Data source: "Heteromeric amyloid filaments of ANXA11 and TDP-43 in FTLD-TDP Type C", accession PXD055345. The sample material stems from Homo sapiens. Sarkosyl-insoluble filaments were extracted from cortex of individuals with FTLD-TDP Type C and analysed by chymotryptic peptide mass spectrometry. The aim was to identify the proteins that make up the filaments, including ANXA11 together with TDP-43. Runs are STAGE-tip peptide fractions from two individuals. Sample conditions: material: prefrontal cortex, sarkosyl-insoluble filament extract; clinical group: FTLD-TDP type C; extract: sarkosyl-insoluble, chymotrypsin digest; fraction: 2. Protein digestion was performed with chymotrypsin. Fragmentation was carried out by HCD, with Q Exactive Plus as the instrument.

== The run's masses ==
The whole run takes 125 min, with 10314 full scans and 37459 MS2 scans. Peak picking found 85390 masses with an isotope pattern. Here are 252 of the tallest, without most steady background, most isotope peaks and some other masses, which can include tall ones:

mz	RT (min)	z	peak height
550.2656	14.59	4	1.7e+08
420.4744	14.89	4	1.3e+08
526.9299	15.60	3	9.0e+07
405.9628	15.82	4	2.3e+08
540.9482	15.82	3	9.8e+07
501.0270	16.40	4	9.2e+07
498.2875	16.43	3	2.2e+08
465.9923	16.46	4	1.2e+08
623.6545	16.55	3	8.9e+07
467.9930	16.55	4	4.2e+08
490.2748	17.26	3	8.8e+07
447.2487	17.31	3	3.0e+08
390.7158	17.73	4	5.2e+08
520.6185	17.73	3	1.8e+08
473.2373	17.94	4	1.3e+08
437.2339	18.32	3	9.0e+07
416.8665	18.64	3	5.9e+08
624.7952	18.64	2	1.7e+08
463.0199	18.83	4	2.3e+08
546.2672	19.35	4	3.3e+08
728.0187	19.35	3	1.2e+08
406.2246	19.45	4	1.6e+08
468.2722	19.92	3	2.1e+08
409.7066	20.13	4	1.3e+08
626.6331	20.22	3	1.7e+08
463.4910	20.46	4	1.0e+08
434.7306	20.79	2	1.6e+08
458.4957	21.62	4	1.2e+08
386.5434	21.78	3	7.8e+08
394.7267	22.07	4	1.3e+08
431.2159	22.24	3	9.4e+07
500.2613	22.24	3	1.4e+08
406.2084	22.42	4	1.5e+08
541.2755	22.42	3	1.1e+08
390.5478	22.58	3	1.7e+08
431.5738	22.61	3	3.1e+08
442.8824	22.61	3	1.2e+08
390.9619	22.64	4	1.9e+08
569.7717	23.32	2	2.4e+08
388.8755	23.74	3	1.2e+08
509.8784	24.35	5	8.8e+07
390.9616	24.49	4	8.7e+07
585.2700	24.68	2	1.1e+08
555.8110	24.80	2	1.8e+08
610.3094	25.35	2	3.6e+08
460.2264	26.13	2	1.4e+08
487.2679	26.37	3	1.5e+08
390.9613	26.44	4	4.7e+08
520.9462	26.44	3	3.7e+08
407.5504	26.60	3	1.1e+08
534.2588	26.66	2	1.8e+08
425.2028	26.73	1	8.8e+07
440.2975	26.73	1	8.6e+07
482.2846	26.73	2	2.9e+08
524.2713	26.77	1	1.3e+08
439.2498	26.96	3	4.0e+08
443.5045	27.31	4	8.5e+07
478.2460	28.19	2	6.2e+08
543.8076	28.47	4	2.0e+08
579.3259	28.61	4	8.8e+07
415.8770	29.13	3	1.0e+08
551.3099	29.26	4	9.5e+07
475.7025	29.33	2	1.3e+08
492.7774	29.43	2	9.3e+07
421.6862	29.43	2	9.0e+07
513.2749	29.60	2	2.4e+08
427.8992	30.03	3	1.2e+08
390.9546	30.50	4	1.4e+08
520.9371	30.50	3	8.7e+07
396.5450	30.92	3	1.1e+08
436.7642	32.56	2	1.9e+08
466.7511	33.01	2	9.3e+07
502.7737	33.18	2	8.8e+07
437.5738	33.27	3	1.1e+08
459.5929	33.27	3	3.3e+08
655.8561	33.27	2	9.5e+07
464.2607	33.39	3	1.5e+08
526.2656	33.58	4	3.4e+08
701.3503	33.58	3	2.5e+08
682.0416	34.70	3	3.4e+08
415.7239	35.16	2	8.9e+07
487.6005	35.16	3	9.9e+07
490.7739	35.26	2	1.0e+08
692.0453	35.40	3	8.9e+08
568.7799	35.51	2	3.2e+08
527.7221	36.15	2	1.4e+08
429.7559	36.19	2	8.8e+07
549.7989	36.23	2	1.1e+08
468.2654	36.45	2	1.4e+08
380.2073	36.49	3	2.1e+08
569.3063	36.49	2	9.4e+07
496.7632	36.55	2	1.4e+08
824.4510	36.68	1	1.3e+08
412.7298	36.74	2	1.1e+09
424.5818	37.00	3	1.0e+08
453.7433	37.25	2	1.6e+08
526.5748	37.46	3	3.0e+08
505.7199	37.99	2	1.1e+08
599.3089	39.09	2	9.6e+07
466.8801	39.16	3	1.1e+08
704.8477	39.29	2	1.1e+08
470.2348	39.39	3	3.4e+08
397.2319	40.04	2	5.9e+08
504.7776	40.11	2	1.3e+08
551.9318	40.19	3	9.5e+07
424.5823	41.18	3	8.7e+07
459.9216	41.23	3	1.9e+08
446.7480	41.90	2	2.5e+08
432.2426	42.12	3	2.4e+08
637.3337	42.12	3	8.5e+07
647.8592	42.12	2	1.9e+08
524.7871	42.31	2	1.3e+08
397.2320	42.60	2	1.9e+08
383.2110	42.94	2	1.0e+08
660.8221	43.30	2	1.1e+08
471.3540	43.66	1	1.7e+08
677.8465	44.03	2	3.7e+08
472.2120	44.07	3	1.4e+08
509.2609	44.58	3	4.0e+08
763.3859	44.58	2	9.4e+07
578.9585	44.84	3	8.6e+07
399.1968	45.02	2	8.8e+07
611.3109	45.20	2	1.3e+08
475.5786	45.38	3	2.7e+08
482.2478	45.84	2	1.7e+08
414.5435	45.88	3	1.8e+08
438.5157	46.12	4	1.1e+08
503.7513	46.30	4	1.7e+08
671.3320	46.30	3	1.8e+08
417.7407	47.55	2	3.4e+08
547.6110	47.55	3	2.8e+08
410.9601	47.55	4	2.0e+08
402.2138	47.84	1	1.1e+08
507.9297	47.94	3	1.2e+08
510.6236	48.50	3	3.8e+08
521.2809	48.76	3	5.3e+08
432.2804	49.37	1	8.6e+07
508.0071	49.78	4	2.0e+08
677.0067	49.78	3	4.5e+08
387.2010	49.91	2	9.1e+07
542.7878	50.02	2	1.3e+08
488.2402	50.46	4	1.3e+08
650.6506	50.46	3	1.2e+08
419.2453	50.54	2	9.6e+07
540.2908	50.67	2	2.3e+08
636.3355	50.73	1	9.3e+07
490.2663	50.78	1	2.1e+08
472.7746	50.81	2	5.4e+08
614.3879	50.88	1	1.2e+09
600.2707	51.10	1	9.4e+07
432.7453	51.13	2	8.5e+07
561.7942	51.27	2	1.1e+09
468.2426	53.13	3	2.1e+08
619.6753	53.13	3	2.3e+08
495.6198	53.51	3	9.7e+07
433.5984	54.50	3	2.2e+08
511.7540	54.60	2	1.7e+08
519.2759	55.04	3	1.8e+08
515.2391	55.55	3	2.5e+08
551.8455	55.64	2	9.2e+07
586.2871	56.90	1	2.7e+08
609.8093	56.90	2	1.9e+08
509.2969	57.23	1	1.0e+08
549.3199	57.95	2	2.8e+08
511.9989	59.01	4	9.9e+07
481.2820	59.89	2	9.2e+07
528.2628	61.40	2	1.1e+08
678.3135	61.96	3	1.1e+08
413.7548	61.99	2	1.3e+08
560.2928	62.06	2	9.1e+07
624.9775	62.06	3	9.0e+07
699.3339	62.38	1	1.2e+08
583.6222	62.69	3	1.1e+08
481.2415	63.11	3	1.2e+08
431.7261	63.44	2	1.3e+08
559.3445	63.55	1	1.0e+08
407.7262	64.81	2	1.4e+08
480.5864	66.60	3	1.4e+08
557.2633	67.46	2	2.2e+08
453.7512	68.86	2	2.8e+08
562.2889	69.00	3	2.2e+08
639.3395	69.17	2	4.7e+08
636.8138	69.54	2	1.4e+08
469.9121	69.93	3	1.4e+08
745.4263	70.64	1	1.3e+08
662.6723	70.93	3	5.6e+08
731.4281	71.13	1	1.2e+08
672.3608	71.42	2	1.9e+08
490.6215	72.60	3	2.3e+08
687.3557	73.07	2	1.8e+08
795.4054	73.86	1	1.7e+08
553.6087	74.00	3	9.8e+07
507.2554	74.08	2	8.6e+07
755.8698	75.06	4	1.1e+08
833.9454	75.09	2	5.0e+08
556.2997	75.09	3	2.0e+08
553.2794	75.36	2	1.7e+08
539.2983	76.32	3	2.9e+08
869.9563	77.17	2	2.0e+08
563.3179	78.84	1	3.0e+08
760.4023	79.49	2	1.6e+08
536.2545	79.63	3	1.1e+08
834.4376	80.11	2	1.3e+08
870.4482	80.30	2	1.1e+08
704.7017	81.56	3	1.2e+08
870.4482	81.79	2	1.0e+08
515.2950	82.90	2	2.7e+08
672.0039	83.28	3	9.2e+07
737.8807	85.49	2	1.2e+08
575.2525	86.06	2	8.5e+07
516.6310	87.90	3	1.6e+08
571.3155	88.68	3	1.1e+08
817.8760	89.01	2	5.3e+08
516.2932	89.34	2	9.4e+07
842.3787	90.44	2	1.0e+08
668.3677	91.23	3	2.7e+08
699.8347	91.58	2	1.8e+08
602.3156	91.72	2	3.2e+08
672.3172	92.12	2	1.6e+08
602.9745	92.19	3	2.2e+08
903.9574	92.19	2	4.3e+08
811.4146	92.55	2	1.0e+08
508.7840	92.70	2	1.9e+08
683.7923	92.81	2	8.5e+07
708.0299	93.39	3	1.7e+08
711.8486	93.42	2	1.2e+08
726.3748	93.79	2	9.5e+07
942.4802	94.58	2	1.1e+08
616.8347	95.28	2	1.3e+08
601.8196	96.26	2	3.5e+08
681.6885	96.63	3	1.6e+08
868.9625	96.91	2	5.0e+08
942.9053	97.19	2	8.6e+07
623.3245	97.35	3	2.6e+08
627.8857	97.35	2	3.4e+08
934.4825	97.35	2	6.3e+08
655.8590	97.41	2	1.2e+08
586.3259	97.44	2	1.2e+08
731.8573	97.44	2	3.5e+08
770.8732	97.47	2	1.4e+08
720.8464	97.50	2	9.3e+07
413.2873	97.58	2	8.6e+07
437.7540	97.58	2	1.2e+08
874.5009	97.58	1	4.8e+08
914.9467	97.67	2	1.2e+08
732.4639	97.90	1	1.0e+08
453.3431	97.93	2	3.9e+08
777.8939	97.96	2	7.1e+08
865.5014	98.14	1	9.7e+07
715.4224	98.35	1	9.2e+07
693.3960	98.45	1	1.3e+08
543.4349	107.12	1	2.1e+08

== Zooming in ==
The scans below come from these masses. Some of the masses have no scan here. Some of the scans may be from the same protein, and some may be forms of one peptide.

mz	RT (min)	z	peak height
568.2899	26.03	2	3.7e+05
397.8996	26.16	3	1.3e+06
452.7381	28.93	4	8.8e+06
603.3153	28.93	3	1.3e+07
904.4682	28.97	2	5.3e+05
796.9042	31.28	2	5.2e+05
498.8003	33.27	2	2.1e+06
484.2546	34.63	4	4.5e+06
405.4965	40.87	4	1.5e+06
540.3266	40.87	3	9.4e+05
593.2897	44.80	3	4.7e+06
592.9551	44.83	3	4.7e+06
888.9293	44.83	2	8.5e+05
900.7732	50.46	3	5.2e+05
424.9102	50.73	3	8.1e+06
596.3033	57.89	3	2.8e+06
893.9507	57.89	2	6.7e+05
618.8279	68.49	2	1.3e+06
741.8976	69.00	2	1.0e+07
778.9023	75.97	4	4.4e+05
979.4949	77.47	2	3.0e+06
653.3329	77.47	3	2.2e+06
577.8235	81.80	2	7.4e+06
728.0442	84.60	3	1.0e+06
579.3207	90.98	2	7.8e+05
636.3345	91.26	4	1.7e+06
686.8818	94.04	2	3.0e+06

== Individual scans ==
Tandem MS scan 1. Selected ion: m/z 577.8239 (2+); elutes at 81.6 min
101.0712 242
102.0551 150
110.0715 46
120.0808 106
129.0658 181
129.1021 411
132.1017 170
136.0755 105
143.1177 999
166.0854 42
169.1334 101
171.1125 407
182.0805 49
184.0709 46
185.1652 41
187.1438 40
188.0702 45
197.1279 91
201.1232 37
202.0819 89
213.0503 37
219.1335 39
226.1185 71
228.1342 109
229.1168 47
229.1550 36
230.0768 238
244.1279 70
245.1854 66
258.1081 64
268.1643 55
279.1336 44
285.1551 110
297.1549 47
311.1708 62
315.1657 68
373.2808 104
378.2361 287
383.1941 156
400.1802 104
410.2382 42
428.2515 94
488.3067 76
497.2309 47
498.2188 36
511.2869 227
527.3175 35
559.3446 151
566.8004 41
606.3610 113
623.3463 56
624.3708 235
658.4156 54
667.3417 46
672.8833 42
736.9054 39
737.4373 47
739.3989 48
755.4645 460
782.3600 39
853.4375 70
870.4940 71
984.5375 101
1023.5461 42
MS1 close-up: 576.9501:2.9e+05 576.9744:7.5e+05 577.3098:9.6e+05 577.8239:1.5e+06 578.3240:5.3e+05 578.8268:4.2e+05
Peptide: GINDPVADKLL 99%
Annotation:
132.1017  y1
143.1177  a2
169.1334  PV-CO internal
171.1125  b2
197.1279  PV internal
202.0819  ND-CO internal
228.1342  IN internal
230.0768  ND internal
244.1279  DK internal
245.1854  y2
268.1643  PVA internal
285.1551  b3
315.1657  ADK internal
373.2808  y3
378.2361  y7++
383.1941  DPVA internal
400.1802  b4
428.2515  ADKL internal
488.3067  y4
497.2309  b5
511.2869  PVADK internal
559.3446  y5
624.3708  PVADKL internal
658.4156  y6
667.3417  b7
755.4645  y7
782.3600  b8
870.4940  y8
984.5375  y9
1023.5461  b10

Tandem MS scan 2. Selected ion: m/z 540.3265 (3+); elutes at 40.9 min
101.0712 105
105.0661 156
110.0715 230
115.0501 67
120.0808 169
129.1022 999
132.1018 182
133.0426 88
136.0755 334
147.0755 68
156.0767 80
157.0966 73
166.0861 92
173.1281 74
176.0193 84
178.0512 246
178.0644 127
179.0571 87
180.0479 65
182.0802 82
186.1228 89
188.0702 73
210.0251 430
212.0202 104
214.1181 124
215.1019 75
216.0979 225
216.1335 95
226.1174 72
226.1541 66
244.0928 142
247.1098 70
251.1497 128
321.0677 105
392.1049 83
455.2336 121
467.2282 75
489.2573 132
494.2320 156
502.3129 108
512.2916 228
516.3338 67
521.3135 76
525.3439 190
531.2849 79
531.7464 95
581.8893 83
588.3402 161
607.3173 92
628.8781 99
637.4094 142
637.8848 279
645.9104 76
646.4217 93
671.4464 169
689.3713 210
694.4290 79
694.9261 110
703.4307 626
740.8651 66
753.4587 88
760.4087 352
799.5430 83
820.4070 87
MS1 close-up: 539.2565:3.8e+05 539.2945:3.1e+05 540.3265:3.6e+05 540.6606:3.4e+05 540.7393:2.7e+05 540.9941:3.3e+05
Peptide: GGVDQIHIKPKSKVL 99%
Annotation:
101.0712  Imm-Q
110.0715  Imm-H
115.0501  b2
132.1018  y1
186.1228  a3
214.1181  b3
494.2320  DQIH internal
502.3129  y13+++
516.3338  y9-H2O++
525.3439  y9++
581.8893  y10++
637.4094  y11-NH3++
645.9104  y11++
671.4464  y6
694.4290  y12-H2O++
694.9261  y12-H2O++ iso1
703.4307  y12++
799.5430  y7

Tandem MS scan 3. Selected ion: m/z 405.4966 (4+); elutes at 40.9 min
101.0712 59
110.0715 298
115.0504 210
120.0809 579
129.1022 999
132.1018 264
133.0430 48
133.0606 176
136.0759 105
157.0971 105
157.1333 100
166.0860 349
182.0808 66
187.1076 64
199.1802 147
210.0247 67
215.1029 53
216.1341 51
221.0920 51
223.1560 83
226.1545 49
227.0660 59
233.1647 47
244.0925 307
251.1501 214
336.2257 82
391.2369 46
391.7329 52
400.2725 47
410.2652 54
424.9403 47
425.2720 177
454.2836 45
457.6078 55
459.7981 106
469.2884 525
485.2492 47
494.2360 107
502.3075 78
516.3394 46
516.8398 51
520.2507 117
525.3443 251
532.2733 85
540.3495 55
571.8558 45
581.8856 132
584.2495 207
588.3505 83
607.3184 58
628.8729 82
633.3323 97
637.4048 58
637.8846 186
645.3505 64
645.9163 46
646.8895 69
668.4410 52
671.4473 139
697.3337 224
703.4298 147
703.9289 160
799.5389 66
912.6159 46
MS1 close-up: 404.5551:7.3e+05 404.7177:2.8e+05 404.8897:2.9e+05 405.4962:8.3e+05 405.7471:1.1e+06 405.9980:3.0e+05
Same neutral mass as scan 2, in a different charge state and at about the same time. The peaks in common include that scan's y1, y6, y7, y9++, y10++, y11++, y12++ and y13+++.
Peptide: GGVDQIHIKPKSKVL 99%
Annotation:
101.0712  Imm-Q
110.0715  Imm-H
115.0504  b2
132.1018  y1
336.2257  y6++
400.2725  y7++
469.2884  y12+++
494.2360  DQIH internal
502.3075  y13+++
516.3394  y9-H2O++
516.8398  y9-H2O++ iso1
525.3443  y9++
540.3495  PKSKV internal
581.8856  y10++
637.4048  y11-NH3++
645.9163  y11++
671.4473  y6
703.4298  y12++
703.9289  y12++ iso1
799.5389  y7
912.6159  y8

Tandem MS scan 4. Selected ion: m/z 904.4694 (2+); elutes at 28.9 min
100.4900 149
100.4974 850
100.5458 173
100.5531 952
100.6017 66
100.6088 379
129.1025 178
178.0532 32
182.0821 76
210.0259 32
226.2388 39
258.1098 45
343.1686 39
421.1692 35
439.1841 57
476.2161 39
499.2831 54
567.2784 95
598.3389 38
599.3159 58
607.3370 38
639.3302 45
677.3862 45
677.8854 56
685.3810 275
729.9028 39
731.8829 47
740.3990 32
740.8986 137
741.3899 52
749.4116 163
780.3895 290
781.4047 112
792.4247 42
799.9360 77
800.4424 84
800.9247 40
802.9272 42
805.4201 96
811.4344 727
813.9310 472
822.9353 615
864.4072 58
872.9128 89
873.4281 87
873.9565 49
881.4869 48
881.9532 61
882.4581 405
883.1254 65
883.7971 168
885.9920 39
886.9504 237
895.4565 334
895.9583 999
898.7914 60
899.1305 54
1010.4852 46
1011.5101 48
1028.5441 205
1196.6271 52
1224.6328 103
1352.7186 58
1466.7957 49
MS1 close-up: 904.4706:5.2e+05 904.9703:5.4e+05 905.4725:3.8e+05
Peptide: GERRVTVTEGGVKQEY 99%
Annotation:
182.0821  y1
258.1098  QE internal
343.1686  b3
421.1692  y3-H2O
439.1841  y3
499.2831  b4
567.2784  y4
598.3389  b5
685.3810  b13++
740.3990  b14-H2O++
740.8986  b14-NH3++
749.4116  b14++
780.3895  y7
802.9272  y14-NH3++
805.4201  b15-NH3++
811.4344  y14++
813.9310  b15++
881.4869  b8-H2O
895.4565  parent-H2O++
895.9583  parent-NH3++
1010.4852  y9
1011.5101  b9-NH3
1028.5441  b9
1224.6328  b12-NH3
1352.7186  b13-NH3

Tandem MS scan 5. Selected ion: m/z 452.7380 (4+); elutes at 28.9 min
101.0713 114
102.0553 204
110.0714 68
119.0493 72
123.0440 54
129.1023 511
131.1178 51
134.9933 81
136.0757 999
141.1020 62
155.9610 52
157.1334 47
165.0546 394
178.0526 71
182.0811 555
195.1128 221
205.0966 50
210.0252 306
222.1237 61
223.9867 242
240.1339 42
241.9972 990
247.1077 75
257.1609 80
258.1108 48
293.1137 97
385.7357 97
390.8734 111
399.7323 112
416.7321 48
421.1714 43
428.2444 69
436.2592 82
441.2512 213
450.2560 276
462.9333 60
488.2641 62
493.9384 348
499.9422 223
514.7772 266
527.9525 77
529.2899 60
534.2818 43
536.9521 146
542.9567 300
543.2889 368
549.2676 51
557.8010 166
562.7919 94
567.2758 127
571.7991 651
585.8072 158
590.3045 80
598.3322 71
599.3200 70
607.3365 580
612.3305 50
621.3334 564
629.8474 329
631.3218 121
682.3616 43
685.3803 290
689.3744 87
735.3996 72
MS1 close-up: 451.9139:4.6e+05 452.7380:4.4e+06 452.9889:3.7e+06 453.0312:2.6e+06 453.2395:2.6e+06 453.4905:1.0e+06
Same neutral mass as scan 4, in a different charge state and at about the same time. Shared peaks include scan 4's b13++, y1 and y4.
Peptide: GERRVTVTEGGVKQEY 99%
Annotation:
101.0713  Imm-Q
102.0553  Imm-E
136.0757  Imm-Y
182.0811  y1
257.1609  KQ internal
258.1108  QE internal
293.1137  y2-H2O
399.7323  b7++
421.1714  y3-H2O
441.2512  b8-H2O++
450.2560  b8++
499.9422  b14+++
514.7772  b9++
534.2818  b10-H2O++
542.9567  b15+++
543.2889  b10++
549.2676  y4-H2O
562.7919  b11-H2O++
567.2758  y4
571.7991  b11++
612.3305  b12-H2O++
621.3334  b12++
682.3616  b6-NH3
685.3803  b13++

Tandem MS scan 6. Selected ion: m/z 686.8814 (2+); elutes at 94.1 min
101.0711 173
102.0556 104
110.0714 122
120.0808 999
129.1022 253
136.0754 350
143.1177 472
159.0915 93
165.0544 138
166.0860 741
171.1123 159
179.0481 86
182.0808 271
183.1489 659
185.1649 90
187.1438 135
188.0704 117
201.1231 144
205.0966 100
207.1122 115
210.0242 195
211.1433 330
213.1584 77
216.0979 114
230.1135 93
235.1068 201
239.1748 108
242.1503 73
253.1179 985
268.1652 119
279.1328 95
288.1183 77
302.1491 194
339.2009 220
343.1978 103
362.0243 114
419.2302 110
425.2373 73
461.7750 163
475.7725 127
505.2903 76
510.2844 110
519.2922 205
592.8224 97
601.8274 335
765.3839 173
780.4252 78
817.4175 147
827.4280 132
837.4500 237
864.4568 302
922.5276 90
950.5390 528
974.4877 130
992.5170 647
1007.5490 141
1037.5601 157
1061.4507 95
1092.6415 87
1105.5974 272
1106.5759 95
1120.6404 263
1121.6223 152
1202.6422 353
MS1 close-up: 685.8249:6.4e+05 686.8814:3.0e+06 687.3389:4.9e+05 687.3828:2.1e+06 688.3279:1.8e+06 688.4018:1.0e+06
Peptide: GLPIQVRDAGLSF 99%
Annotation:
101.0711  Imm-Q
120.0808  Imm-F
143.1177  a2
166.0860  y1
171.1123  b2
183.1489  LP-CO internal
201.1231  LS internal
211.1433  LP internal
235.1068  y2-H2O
242.1503  IQ internal
253.1179  y2
268.1652  b3
339.2009  PIQ internal
475.7725  b9++
592.8224  y11-H2O++
601.8274  y11++
765.3839  y7
864.4568  y8
950.5390  b9
992.5170  y9
1105.5974  y10
1120.6404  b11
1202.6422  y11

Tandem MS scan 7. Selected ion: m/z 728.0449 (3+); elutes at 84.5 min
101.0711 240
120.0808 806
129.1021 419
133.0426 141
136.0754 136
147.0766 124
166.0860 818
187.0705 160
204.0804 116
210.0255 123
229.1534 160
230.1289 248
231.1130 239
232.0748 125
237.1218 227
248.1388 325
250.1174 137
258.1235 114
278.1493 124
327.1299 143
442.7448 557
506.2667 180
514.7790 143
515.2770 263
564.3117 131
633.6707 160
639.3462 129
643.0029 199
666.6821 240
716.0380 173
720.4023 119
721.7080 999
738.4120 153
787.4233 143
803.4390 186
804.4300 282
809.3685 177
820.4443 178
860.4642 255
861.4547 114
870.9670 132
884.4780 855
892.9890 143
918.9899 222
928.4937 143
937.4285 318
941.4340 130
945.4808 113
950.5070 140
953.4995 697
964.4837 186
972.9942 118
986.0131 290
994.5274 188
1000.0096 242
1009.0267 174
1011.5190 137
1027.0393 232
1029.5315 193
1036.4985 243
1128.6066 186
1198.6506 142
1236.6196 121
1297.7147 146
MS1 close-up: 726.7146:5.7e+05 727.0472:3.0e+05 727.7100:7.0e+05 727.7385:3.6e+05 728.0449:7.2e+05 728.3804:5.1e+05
Peptide: QFGEIRTITVVQRQQC(cam)AF via the M+1 peak 99%
Annotation:
101.0711  a1
120.0808  Imm-F
133.0426  Imm-C(cam)
166.0860  y1
187.0705  GE internal
204.0804  C(cam)A-CO internal
232.0748  C(cam)A internal
237.1218  y2
248.1388  a2
258.1235  b2-H2O
514.7790  b9-H2O++
515.2770  b9-NH3++
564.3117  b10-H2O++
721.7080  parent-H2O+++
809.3685  y6
820.4443  b14-NH3++
860.4642  y14++
884.4780  b15-NH3++
892.9890  b15++
928.4937  b8-NH3
937.4285  y7
953.4995  y16++
964.4837  b16-NH3++
972.9942  b16++
1000.0096  b17-NH3++
1027.0393  y17++
1029.5315  b9-NH3
1036.4985  y8
1128.6066  b10-NH3
1236.6196  y10

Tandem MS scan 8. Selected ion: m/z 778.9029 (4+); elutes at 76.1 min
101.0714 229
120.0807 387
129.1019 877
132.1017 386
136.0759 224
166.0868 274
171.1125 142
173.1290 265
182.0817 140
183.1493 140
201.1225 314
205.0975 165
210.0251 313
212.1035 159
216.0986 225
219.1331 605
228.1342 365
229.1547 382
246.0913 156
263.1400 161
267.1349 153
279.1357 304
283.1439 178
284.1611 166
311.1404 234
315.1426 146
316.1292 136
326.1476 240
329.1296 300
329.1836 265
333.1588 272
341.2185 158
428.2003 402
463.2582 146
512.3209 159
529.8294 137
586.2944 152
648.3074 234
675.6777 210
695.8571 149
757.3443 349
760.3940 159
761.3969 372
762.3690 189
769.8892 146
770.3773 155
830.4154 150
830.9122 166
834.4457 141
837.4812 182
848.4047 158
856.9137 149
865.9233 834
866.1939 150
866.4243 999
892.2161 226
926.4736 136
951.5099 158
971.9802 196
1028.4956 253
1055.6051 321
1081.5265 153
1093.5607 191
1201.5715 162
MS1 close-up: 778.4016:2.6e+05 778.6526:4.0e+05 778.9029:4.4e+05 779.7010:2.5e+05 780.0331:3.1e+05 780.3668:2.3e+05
Peptide: SNKKPNTVSTSHSGSFAPNNPDLAKAAGISL via the M+2 peak 60%
Annotation:
120.0807  Imm-F
132.1017  y1
201.1225  y2-H2O
219.1331  y2
326.1476  TSH internal
329.1836  AGIS internal
834.4457  y17-H2O++
856.9137  b17-H2O++
865.9233  b17++
866.4243  b17++ iso1
1028.4956  b20++
1055.6051  y11

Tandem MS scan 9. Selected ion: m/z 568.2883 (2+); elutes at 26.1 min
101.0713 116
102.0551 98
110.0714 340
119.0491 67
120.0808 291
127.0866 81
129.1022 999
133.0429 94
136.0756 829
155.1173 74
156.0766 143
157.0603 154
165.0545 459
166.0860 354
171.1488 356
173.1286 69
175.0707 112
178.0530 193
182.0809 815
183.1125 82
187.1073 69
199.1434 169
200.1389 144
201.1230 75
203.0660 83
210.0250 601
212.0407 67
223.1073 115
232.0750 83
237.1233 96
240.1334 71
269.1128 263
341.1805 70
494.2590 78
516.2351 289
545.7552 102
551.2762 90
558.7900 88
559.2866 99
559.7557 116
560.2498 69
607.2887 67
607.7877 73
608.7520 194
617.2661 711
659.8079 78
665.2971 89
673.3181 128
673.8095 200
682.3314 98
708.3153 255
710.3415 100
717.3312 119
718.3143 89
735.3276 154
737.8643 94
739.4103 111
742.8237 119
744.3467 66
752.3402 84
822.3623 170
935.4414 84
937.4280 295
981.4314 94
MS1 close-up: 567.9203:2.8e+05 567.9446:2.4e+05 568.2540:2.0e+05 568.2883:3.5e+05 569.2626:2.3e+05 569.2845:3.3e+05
Peptide: VVQRQQC(cam)AF 65%
Annotation:
101.0713  Imm-Q
120.0808  Imm-F
133.0429  Imm-C(cam)
166.0860  y1
171.1488  a2
199.1434  b2
237.1233  y2
937.4280  y7

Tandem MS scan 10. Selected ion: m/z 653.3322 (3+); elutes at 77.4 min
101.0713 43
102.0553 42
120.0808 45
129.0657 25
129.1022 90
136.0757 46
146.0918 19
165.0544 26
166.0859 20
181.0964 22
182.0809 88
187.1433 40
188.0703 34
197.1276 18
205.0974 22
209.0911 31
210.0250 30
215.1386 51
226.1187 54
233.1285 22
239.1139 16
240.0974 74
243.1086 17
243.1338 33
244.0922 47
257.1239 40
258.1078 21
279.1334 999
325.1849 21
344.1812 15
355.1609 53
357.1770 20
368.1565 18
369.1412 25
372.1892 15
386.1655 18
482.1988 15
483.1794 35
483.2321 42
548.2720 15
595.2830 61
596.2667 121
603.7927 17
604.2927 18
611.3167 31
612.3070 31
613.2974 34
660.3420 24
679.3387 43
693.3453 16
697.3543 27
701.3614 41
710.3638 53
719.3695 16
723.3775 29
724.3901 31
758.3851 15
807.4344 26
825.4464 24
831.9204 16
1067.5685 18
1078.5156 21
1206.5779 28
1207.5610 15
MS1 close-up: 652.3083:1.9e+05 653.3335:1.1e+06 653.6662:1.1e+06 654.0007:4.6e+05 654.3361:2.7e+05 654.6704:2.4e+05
Peptide: QQENLKPQEQLTLEPY 99%
Annotation:
101.0713  a1
102.0553  Imm-E
136.0757  Imm-Y
182.0809  y1
187.1433  LT-CO internal
197.1276  LT-H2O internal
215.1386  LT internal
226.1187  PQ internal
239.1139  b2-H2O
240.0974  b2-NH3
243.1338  LE internal
244.0922  EN internal
257.1239  b2
258.1078  QE internal
279.1334  y2
344.1812  TLE internal
355.1609  PQE internal
357.1770  ENL internal
368.1565  b3-H2O
369.1412  b3-NH3
386.1655  b3
482.1988  b4-H2O
483.1794  b4-NH3
548.2720  b9++
595.2830  b5-H2O
596.2667  b5-NH3
603.7927  b10-NH3++
604.2927  y5-H2O
612.3070  b10++
613.2974  b5
697.3543  PQEQLT internal
710.3638  b12-H2O++
719.3695  b12++
723.3775  b6-H2O
831.9204  b14-NH3++
1078.5156  b9-NH3
1206.5779  b10-NH3

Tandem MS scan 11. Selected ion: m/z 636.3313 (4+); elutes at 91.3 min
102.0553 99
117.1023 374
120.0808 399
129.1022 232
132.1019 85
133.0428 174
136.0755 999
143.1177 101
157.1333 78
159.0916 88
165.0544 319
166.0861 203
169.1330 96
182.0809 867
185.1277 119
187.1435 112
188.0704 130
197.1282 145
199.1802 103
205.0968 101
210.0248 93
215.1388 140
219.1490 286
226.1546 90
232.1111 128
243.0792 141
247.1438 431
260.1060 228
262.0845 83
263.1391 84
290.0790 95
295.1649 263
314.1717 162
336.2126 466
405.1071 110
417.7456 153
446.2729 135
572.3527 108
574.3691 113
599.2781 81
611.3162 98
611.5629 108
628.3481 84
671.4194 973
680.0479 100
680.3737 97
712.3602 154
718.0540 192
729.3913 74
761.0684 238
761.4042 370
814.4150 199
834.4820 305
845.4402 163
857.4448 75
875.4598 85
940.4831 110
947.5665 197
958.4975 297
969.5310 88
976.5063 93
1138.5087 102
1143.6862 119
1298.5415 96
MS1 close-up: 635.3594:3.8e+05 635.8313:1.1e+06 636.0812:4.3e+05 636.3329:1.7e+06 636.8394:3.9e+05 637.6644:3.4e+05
Peptide: VC(cam)EDVNVDRFYPVLYPKASRL via the M+2 peak 99%
Annotation:
102.0553  Imm-E
120.0808  Imm-F
132.1019  y1
133.0428  Imm-C(cam)
136.0755  Imm-Y
169.1330  PV-CO internal
197.1282  PV internal
226.1546  PK internal
232.1111  a2
260.1060  b2
262.0845  C(cam)E-CO internal
290.0790  C(cam)E internal
336.2126  y6++
405.1071  C(cam)ED internal
417.7456  y7++
446.2729  y4
572.3527  y10++
574.3691  y5
671.4194  y6
718.0540  y18+++
761.0684  y19+++
761.4042  y19+++ iso1
814.4150  y20+++
834.4820  y7
947.5665  y8
969.5310  y16++
1143.6862  y10

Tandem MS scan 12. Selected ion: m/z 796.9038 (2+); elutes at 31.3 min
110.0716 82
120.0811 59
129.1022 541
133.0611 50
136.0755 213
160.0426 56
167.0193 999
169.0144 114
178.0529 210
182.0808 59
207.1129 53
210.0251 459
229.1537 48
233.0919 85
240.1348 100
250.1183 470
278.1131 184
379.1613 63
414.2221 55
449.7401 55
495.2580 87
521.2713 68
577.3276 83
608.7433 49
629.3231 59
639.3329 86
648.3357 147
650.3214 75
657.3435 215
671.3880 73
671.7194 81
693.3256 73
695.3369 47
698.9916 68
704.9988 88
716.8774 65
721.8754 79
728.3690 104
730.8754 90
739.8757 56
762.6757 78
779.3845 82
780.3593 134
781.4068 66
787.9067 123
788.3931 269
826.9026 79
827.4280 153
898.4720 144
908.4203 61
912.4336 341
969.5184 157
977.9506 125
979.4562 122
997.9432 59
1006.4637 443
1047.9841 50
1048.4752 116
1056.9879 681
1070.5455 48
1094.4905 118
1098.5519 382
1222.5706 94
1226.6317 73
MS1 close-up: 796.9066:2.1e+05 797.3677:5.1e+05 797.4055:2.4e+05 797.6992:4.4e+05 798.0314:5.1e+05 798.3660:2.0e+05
Peptide: ATRQAAEVAAEKSFN 99%
Annotation:
120.0811  Imm-F
133.0611  y1
414.2221  b8++
449.7401  b9++
495.2580  y4
648.3357  b13-H2O++
657.3435  b13++
695.3369  y6
721.8754  b14-H2O++
728.3690  b7
730.8754  b14++
787.9067  parent-H2O++
788.3931  parent-NH3++
827.4280  b8
898.4720  b9
969.5184  b10
1098.5519  b11
1226.6317  b12

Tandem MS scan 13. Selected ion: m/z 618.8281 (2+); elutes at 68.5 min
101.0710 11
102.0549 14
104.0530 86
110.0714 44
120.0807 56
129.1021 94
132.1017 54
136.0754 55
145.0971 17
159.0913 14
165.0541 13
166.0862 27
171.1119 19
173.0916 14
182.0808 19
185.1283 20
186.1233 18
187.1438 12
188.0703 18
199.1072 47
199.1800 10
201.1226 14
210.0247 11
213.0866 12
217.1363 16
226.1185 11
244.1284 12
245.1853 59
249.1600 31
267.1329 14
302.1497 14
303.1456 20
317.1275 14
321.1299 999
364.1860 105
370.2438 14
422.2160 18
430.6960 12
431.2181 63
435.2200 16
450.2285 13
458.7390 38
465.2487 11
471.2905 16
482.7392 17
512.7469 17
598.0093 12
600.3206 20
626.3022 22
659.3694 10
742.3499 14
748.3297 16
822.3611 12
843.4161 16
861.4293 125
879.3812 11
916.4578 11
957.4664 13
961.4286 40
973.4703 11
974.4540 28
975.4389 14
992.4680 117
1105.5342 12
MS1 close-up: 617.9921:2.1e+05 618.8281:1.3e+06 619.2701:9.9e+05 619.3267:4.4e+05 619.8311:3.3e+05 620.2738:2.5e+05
Peptide: LGKATSTSDMLL 99%
Annotation:
104.0530  Imm-M
132.1017  y1
171.1119  b2
245.1853  y2
370.2438  b4
422.2160  b9-H2O++
431.2181  b9++
471.2905  b5
659.3694  b7
843.4161  b9-H2O
861.4293  b9
974.4540  b10-H2O
975.4389  b10-NH3
992.4680  b10

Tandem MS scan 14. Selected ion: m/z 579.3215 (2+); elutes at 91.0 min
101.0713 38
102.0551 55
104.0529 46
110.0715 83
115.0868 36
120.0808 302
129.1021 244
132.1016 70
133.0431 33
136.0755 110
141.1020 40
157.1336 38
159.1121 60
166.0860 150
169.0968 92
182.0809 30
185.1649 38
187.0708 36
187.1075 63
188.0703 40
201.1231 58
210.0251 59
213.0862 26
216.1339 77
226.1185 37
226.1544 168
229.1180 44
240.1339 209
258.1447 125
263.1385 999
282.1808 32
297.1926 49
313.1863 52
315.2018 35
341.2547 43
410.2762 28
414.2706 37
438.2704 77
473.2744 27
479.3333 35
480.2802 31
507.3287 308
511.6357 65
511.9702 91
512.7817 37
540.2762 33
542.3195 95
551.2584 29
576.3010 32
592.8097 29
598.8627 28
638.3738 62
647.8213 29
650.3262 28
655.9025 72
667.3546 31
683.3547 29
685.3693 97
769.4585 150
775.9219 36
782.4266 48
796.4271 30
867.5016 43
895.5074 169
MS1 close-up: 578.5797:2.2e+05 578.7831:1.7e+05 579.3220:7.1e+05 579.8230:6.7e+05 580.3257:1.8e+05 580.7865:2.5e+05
Peptide: VSAMPKAPIPF 99%
Annotation:
104.0529  Imm-M
120.0808  Imm-F
159.1121  a2
166.0860  y1
169.0968  b2-H2O
187.1075  b2
226.1544  PK internal
240.1339  b3-H2O
258.1447  b3
263.1385  y2
282.1808  API internal
297.1926  PKA internal
410.2762  KAPI internal
473.2744  y4
507.3287  PKAPI internal
667.3546  b7-H2O
685.3693  b7
769.4585  y7
782.4266  b8
895.5074  b9

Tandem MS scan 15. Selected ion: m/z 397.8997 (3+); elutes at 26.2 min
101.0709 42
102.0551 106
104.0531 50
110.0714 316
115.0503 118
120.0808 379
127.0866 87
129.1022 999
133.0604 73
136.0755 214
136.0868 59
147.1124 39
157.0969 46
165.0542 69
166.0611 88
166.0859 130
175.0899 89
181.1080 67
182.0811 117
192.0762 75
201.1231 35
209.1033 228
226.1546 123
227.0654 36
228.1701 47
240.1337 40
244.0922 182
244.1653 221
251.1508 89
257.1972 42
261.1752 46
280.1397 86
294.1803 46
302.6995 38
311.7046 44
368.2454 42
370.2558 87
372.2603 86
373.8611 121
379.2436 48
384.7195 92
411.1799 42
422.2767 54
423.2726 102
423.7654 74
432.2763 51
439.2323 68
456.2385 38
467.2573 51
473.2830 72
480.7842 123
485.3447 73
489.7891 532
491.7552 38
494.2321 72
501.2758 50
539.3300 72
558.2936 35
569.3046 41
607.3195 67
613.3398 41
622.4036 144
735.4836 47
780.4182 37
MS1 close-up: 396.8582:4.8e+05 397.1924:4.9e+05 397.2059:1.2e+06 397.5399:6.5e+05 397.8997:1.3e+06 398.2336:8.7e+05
Compared with scan 3, this peptide measures about 427.28 Da lighter. The peaks in common include scan 3's b2. Shifted by that mass, divided by the ion's charge: that scan's y6 to 244.1653 (y2 here), y7 to 372.2603 (y3 here), y8 to 485.3447 (y4 here), y9++ to 311.7046 (y5++ here), y10++ to 368.2454 (y6++ here).
Peptide: GGVDQIHIKPK 99%
Annotation:
101.0709  Imm-Q
110.0714  Imm-H
115.0503  b2
129.1022  y1-H2O
147.1124  y1
226.1546  y2-H2O
244.1653  y2
311.7046  y5++
368.2454  y6++
372.2603  y3
379.2436  HIK internal
423.7654  y7-NH3++
432.2763  y7++
480.7842  y8-H2O++
485.3447  y4
489.7891  y8++
494.2321  DQIH internal
622.4036  y5
735.4836  y6

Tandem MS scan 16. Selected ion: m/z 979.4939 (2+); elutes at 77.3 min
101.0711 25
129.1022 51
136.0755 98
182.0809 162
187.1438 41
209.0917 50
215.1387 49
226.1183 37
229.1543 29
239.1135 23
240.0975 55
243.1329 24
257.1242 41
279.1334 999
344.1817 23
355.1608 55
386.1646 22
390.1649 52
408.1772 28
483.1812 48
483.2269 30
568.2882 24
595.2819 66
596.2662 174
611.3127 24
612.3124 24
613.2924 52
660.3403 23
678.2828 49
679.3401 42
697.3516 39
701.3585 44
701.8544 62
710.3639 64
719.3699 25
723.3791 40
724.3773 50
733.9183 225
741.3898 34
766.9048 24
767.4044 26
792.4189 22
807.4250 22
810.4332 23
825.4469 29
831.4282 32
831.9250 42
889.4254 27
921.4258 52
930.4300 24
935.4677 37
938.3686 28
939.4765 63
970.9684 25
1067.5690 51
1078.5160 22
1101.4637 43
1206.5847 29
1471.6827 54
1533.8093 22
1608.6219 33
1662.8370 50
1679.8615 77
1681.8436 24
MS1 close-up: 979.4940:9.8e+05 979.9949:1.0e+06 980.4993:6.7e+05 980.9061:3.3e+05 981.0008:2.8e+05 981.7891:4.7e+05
The same neutral mass as scan 10, in a different charge state and at about the same time. Recurring here: that scan's b2, b3, b5, b12++, y1 and y2.
Peptide: QQENLKPQEQLTLEPY 99%
Annotation:
101.0711  a1
136.0755  Imm-Y
182.0809  y1
187.1438  LT-CO internal
215.1387  LT internal
226.1183  PQ internal
239.1135  b2-H2O
240.0975  b2-NH3
243.1329  LE internal
257.1242  b2
279.1334  y2
344.1817  TLE internal
355.1608  PQE internal
386.1646  b3
390.1649  y3-H2O
408.1772  y3
483.1812  b4-NH3
595.2819  b5-H2O
596.2662  b5-NH3
613.2924  b5
660.3403  b11-NH3++
697.3516  PQEQLT internal
710.3639  b12-H2O++
719.3699  b12++
723.3791  b6-H2O
741.3898  b6
766.9048  b13-H2O++
767.4044  b13-NH3++
831.4282  b14-H2O++
831.9250  b14-NH3++
1078.5160  b9-NH3
1206.5847  b10-NH3
1662.8370  b14-NH3
1679.8615  b14

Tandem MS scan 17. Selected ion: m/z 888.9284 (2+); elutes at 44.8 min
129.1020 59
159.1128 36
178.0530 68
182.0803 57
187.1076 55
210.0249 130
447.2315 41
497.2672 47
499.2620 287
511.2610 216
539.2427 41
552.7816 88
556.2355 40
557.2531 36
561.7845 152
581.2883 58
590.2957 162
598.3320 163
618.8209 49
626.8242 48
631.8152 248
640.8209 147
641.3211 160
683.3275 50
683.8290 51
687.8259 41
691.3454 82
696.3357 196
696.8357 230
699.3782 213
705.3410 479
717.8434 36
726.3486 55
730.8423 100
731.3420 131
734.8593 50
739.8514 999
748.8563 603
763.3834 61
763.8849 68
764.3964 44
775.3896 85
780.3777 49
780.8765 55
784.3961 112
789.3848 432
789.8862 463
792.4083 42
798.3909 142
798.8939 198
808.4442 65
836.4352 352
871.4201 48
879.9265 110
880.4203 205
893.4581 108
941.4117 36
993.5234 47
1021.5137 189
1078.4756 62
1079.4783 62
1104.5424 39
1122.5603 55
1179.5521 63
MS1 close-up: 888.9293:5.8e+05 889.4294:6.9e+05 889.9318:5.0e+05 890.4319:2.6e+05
Peptide: RGGLDVTHGQTGTESVY 99%
Annotation:
159.1128  SV-CO internal
182.0803  y1
187.1076  SV internal
447.2315  b9++
499.2620  b5
511.2610  b10++
552.7816  b11-H2O++
561.7845  b11++
581.2883  b12-H2O++
590.2957  b12++
598.3320  b6
631.8152  b13-H2O++
640.8209  b13++
641.3211  b13++ iso1
696.3357  b14-H2O++
696.8357  b14-H2O++ iso1
699.3782  b7
705.3410  b14++
739.8514  b15-H2O++
748.8563  b15++
789.3848  b16-H2O++
789.8862  b16-H2O++ iso1
798.3909  b16++
798.8939  b16++ iso1
808.4442  a8
836.4352  b8
879.9265  parent-H2O++
880.4203  parent-NH3++
893.4581  b9
941.4117  y9
993.5234  a10
1021.5137  b10
1078.4756  y10
1079.4783  y10 iso1
1104.5424  b11-H2O
1122.5603  b11

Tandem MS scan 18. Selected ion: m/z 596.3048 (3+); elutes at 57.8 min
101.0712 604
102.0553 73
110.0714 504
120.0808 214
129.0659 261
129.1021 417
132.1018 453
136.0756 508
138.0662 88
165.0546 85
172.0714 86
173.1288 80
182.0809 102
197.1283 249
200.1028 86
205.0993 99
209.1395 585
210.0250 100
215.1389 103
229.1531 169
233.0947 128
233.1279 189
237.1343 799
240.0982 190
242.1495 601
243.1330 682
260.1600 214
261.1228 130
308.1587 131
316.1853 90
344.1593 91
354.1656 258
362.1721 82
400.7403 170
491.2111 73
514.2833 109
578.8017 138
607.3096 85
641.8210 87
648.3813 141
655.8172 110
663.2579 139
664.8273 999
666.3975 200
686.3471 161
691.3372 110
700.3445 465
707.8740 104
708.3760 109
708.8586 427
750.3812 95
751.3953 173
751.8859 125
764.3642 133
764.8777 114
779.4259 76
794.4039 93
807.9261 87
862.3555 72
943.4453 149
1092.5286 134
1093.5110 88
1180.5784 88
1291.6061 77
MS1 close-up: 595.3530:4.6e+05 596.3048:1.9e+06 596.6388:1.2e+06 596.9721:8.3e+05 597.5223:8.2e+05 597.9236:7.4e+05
Peptide: HVSTKLPYTEGDAQQL 99%
Annotation:
101.0712  Imm-Q
102.0553  Imm-E
110.0714  Imm-H
132.1018  y1
136.0756  Imm-Y
200.1028  AQ internal
209.1395  a2
233.1279  PY-CO internal
237.1343  b2
242.1495  y2-H2O
243.1330  y2-NH3
260.1600  y2
261.1228  PY internal
344.1593  PYT-H2O internal
362.1721  PYT internal
491.2111  PYTE internal
514.2833  b9++
578.8017  b10++
607.3096  b11++
648.3813  b6-H2O
655.8172  b12-H2O++
663.2579  PYTEGD internal
664.8273  b12++
666.3975  b6
691.3372  b13-H2O++
700.3445  b13++

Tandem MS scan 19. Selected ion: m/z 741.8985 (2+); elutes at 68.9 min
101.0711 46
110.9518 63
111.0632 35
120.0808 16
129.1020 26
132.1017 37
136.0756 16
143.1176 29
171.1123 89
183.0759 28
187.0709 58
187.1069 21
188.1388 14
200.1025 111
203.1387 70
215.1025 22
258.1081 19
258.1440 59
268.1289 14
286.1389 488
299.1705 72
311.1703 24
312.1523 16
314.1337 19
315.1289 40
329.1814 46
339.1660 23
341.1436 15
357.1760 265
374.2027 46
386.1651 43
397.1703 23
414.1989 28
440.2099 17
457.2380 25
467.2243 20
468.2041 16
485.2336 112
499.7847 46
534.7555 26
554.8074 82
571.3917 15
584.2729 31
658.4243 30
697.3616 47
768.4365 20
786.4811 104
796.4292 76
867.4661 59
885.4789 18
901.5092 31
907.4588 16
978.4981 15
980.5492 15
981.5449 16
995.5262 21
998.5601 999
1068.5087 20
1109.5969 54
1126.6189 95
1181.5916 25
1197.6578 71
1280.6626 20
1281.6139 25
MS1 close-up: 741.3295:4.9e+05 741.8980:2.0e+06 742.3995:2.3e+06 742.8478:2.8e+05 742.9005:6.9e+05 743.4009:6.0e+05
Peptide: ADVAQPDQSRIVAL 99%
Annotation:
101.0711  Imm-Q
132.1017  y1
143.1176  VA-CO internal
171.1123  VA internal
187.0709  b2
187.1069  DV-CO internal
200.1025  AQ internal
203.1387  y2
215.1025  DV internal
258.1440  a3
268.1289  b3-H2O
286.1389  b3
299.1705  VAQ internal
329.1814  a4
339.1660  b4-H2O
341.1436  QPD internal
357.1760  b4
414.1989  DVAQ internal
457.2380  a5
467.2243  b5-H2O
468.2041  b5-NH3
485.2336  b5
499.7847  y9++
534.7555  b10++
554.8074  y10-H2O++
571.3917  y5
658.4243  y6
697.3616  PDQSRI internal
786.4811  y7
901.5092  y8
980.5492  y9-H2O
981.5449  y9-H2O iso1
998.5601  y9
1068.5087  b10
1109.5969  y10-NH3
1126.6189  y10
1181.5916  b11
1197.6578  y11
1280.6626  b12

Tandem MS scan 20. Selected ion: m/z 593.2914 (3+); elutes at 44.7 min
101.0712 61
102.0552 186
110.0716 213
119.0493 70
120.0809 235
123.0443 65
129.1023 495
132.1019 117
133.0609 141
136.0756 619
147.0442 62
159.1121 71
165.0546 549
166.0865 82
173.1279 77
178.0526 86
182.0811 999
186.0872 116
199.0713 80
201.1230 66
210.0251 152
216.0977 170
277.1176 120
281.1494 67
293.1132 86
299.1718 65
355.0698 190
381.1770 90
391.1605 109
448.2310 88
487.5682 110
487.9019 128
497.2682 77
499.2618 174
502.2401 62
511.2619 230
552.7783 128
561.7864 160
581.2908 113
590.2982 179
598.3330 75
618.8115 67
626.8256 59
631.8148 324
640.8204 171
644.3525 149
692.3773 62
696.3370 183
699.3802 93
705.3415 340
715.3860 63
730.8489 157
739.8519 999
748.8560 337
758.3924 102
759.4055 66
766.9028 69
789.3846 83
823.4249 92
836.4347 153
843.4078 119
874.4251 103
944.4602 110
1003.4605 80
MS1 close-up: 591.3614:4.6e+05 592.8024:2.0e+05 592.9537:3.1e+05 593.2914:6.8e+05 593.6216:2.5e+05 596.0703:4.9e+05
Peptide: RGGLDVTHGQTGTESVY via the M+1 peak 99%
Annotation:
101.0712  Imm-Q
102.0552  Imm-E
110.0716  Imm-H
136.0756  Imm-Y
173.1279  VT-CO internal
182.0811  y1
186.0872  GQ internal
201.1230  VT internal
281.1494  y2
499.2618  b5
511.2619  b10++
552.7783  b11-H2O++
561.7864  b11++
581.2908  b12-H2O++
590.2982  b12++
598.3330  b6
631.8148  b13-H2O++
640.8204  b13++
696.3370  b14-H2O++
699.3802  b7
705.3415  b14++
739.8519  b15-H2O++
748.8560  b15++
789.3846  b16-H2O++
836.4347  b8

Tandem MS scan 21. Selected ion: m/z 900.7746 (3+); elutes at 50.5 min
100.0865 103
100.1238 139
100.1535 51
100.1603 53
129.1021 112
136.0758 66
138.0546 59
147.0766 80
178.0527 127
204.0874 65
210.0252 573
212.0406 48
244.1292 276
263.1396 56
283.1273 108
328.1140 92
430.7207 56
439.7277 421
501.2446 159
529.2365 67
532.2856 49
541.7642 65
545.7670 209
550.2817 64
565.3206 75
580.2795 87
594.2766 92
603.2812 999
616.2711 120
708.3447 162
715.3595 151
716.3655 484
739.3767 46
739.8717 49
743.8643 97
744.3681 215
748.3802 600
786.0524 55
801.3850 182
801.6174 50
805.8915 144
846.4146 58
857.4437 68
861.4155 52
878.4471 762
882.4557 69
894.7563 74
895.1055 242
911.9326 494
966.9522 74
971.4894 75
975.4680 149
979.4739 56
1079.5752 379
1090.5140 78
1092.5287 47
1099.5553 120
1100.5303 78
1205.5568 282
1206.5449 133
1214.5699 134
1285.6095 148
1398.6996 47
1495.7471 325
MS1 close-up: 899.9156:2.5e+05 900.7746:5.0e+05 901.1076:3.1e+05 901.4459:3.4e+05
Peptide: R(me)HEKPTDPDDPLADQNIKDRYY 70%; or RHEK(me)PTDPDDPLADQNIKDRYY 15%
Annotation (best match):
136.0758  Imm-Y
244.1292  KD internal
328.1140  DPD internal
430.7207  b7-H2O++
439.7277  b7++
501.2446  y3
541.7642  y8-NH3++
545.7670  b9++
550.2817  y8++
565.3206  b4
594.2766  b10-H2O++
603.2812  b10++
616.2711  y4
708.3447  b12++
739.3767  y12-H2O++
739.8717  y12-NH3++
743.8643  b13++
744.3681  y5
748.3802  y12++
801.3850  b14++
805.8915  y13++
857.4437  y6
861.4155  b7-NH3
878.4471  b7
894.7563  parent-H2O+++
895.1055  parent-NH3+++
911.9326  y15++
971.4894  y7
1090.5140  b9
1099.5553  y8
1100.5303  b19++
1205.5568  b10
1214.5699  y9
1285.6095  y10
1398.6996  y11
1495.7471  y12

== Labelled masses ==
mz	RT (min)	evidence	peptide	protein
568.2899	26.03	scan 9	VVQRQQC(cam)AF (uncertain)	RBM22, if the peptide is right
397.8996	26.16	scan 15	GGVDQIHIKPK	FBLL1
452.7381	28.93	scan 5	GERRVTVTEGGVKQEY	FBLL1
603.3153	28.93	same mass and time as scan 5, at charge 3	GERRVTVTEGGVKQEY	FBLL1
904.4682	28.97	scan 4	GERRVTVTEGGVKQEY	FBLL1
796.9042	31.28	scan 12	ATRQAAEVAAEKSFN	RBM22
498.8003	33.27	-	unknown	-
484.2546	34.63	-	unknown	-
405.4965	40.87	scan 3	GGVDQIHIKPKSKVL	FBLL1
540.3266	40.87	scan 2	GGVDQIHIKPKSKVL	FBLL1
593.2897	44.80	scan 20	RGGLDVTHGQTGTESVY via the M+1 peak	RAP1GAP
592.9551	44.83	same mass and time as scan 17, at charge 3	RGGLDVTHGQTGTESVY	RAP1GAP
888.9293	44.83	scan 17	RGGLDVTHGQTGTESVY	RAP1GAP
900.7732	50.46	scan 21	R(me)HEKPTDPDDPLADQNIKDRYY (site uncertain)	RBM22
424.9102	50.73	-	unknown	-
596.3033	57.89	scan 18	HVSTKLPYTEGDAQQL	RAP1GAP
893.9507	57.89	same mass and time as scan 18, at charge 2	HVSTKLPYTEGDAQQL	RAP1GAP
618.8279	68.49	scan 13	LGKATSTSDMLL	RBM22
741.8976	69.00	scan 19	ADVAQPDQSRIVAL	FBLL1
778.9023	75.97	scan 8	SNKKPNTVSTSHSGSFAPNNPDLAKAAGISL via the M+2 peak (uncertain)	RAP1GAP, if the peptide is right
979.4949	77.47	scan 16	QQENLKPQEQLTLEPY	FBLL1
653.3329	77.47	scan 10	QQENLKPQEQLTLEPY	FBLL1
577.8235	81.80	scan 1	GINDPVADKLL	RBM22
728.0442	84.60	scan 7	QFGEIRTITVVQRQQC(cam)AF via the M+1 peak	RBM22
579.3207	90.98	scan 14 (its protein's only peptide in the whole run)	VSAMPKAPIPF	GAPVD1 (rests on one peptide)
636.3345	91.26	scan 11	VC(cam)EDVNVDRFYPVLYPKASRL via the M+2 peak	RAP1GAP
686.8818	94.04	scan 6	GLPIQVRDAGLSF	RBM22

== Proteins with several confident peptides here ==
- Scans 1, 6, 7, 12, 13 and 21: 6 peptides of Pre-mRNA-splicing factor RBM22 (RBM22, Q9NW64). These scans cover residues 91-103, 137-148, 182-214, 254-271 and 275-289 of its 420 residues. Scan 9 may belong here too.
- Scans 2, 3, 4, 5, 10, 15, 16 and 19: 5 peptides of RNA 2'-O-methyltransferase FBLL1 (FBLL1, A6NHQ2). These scans cover residues 131-146, 162-176, 247-260 and 299-314 of its 334 residues.
- Scans 11, 17, 18 and 20: 3 peptides of Rap1 GTPase-activating protein 1 (RAP1GAP, P47736). These scans cover residues 160-180, 240-256 and 267-282 of its 663 residues. Scan 8 may belong here too.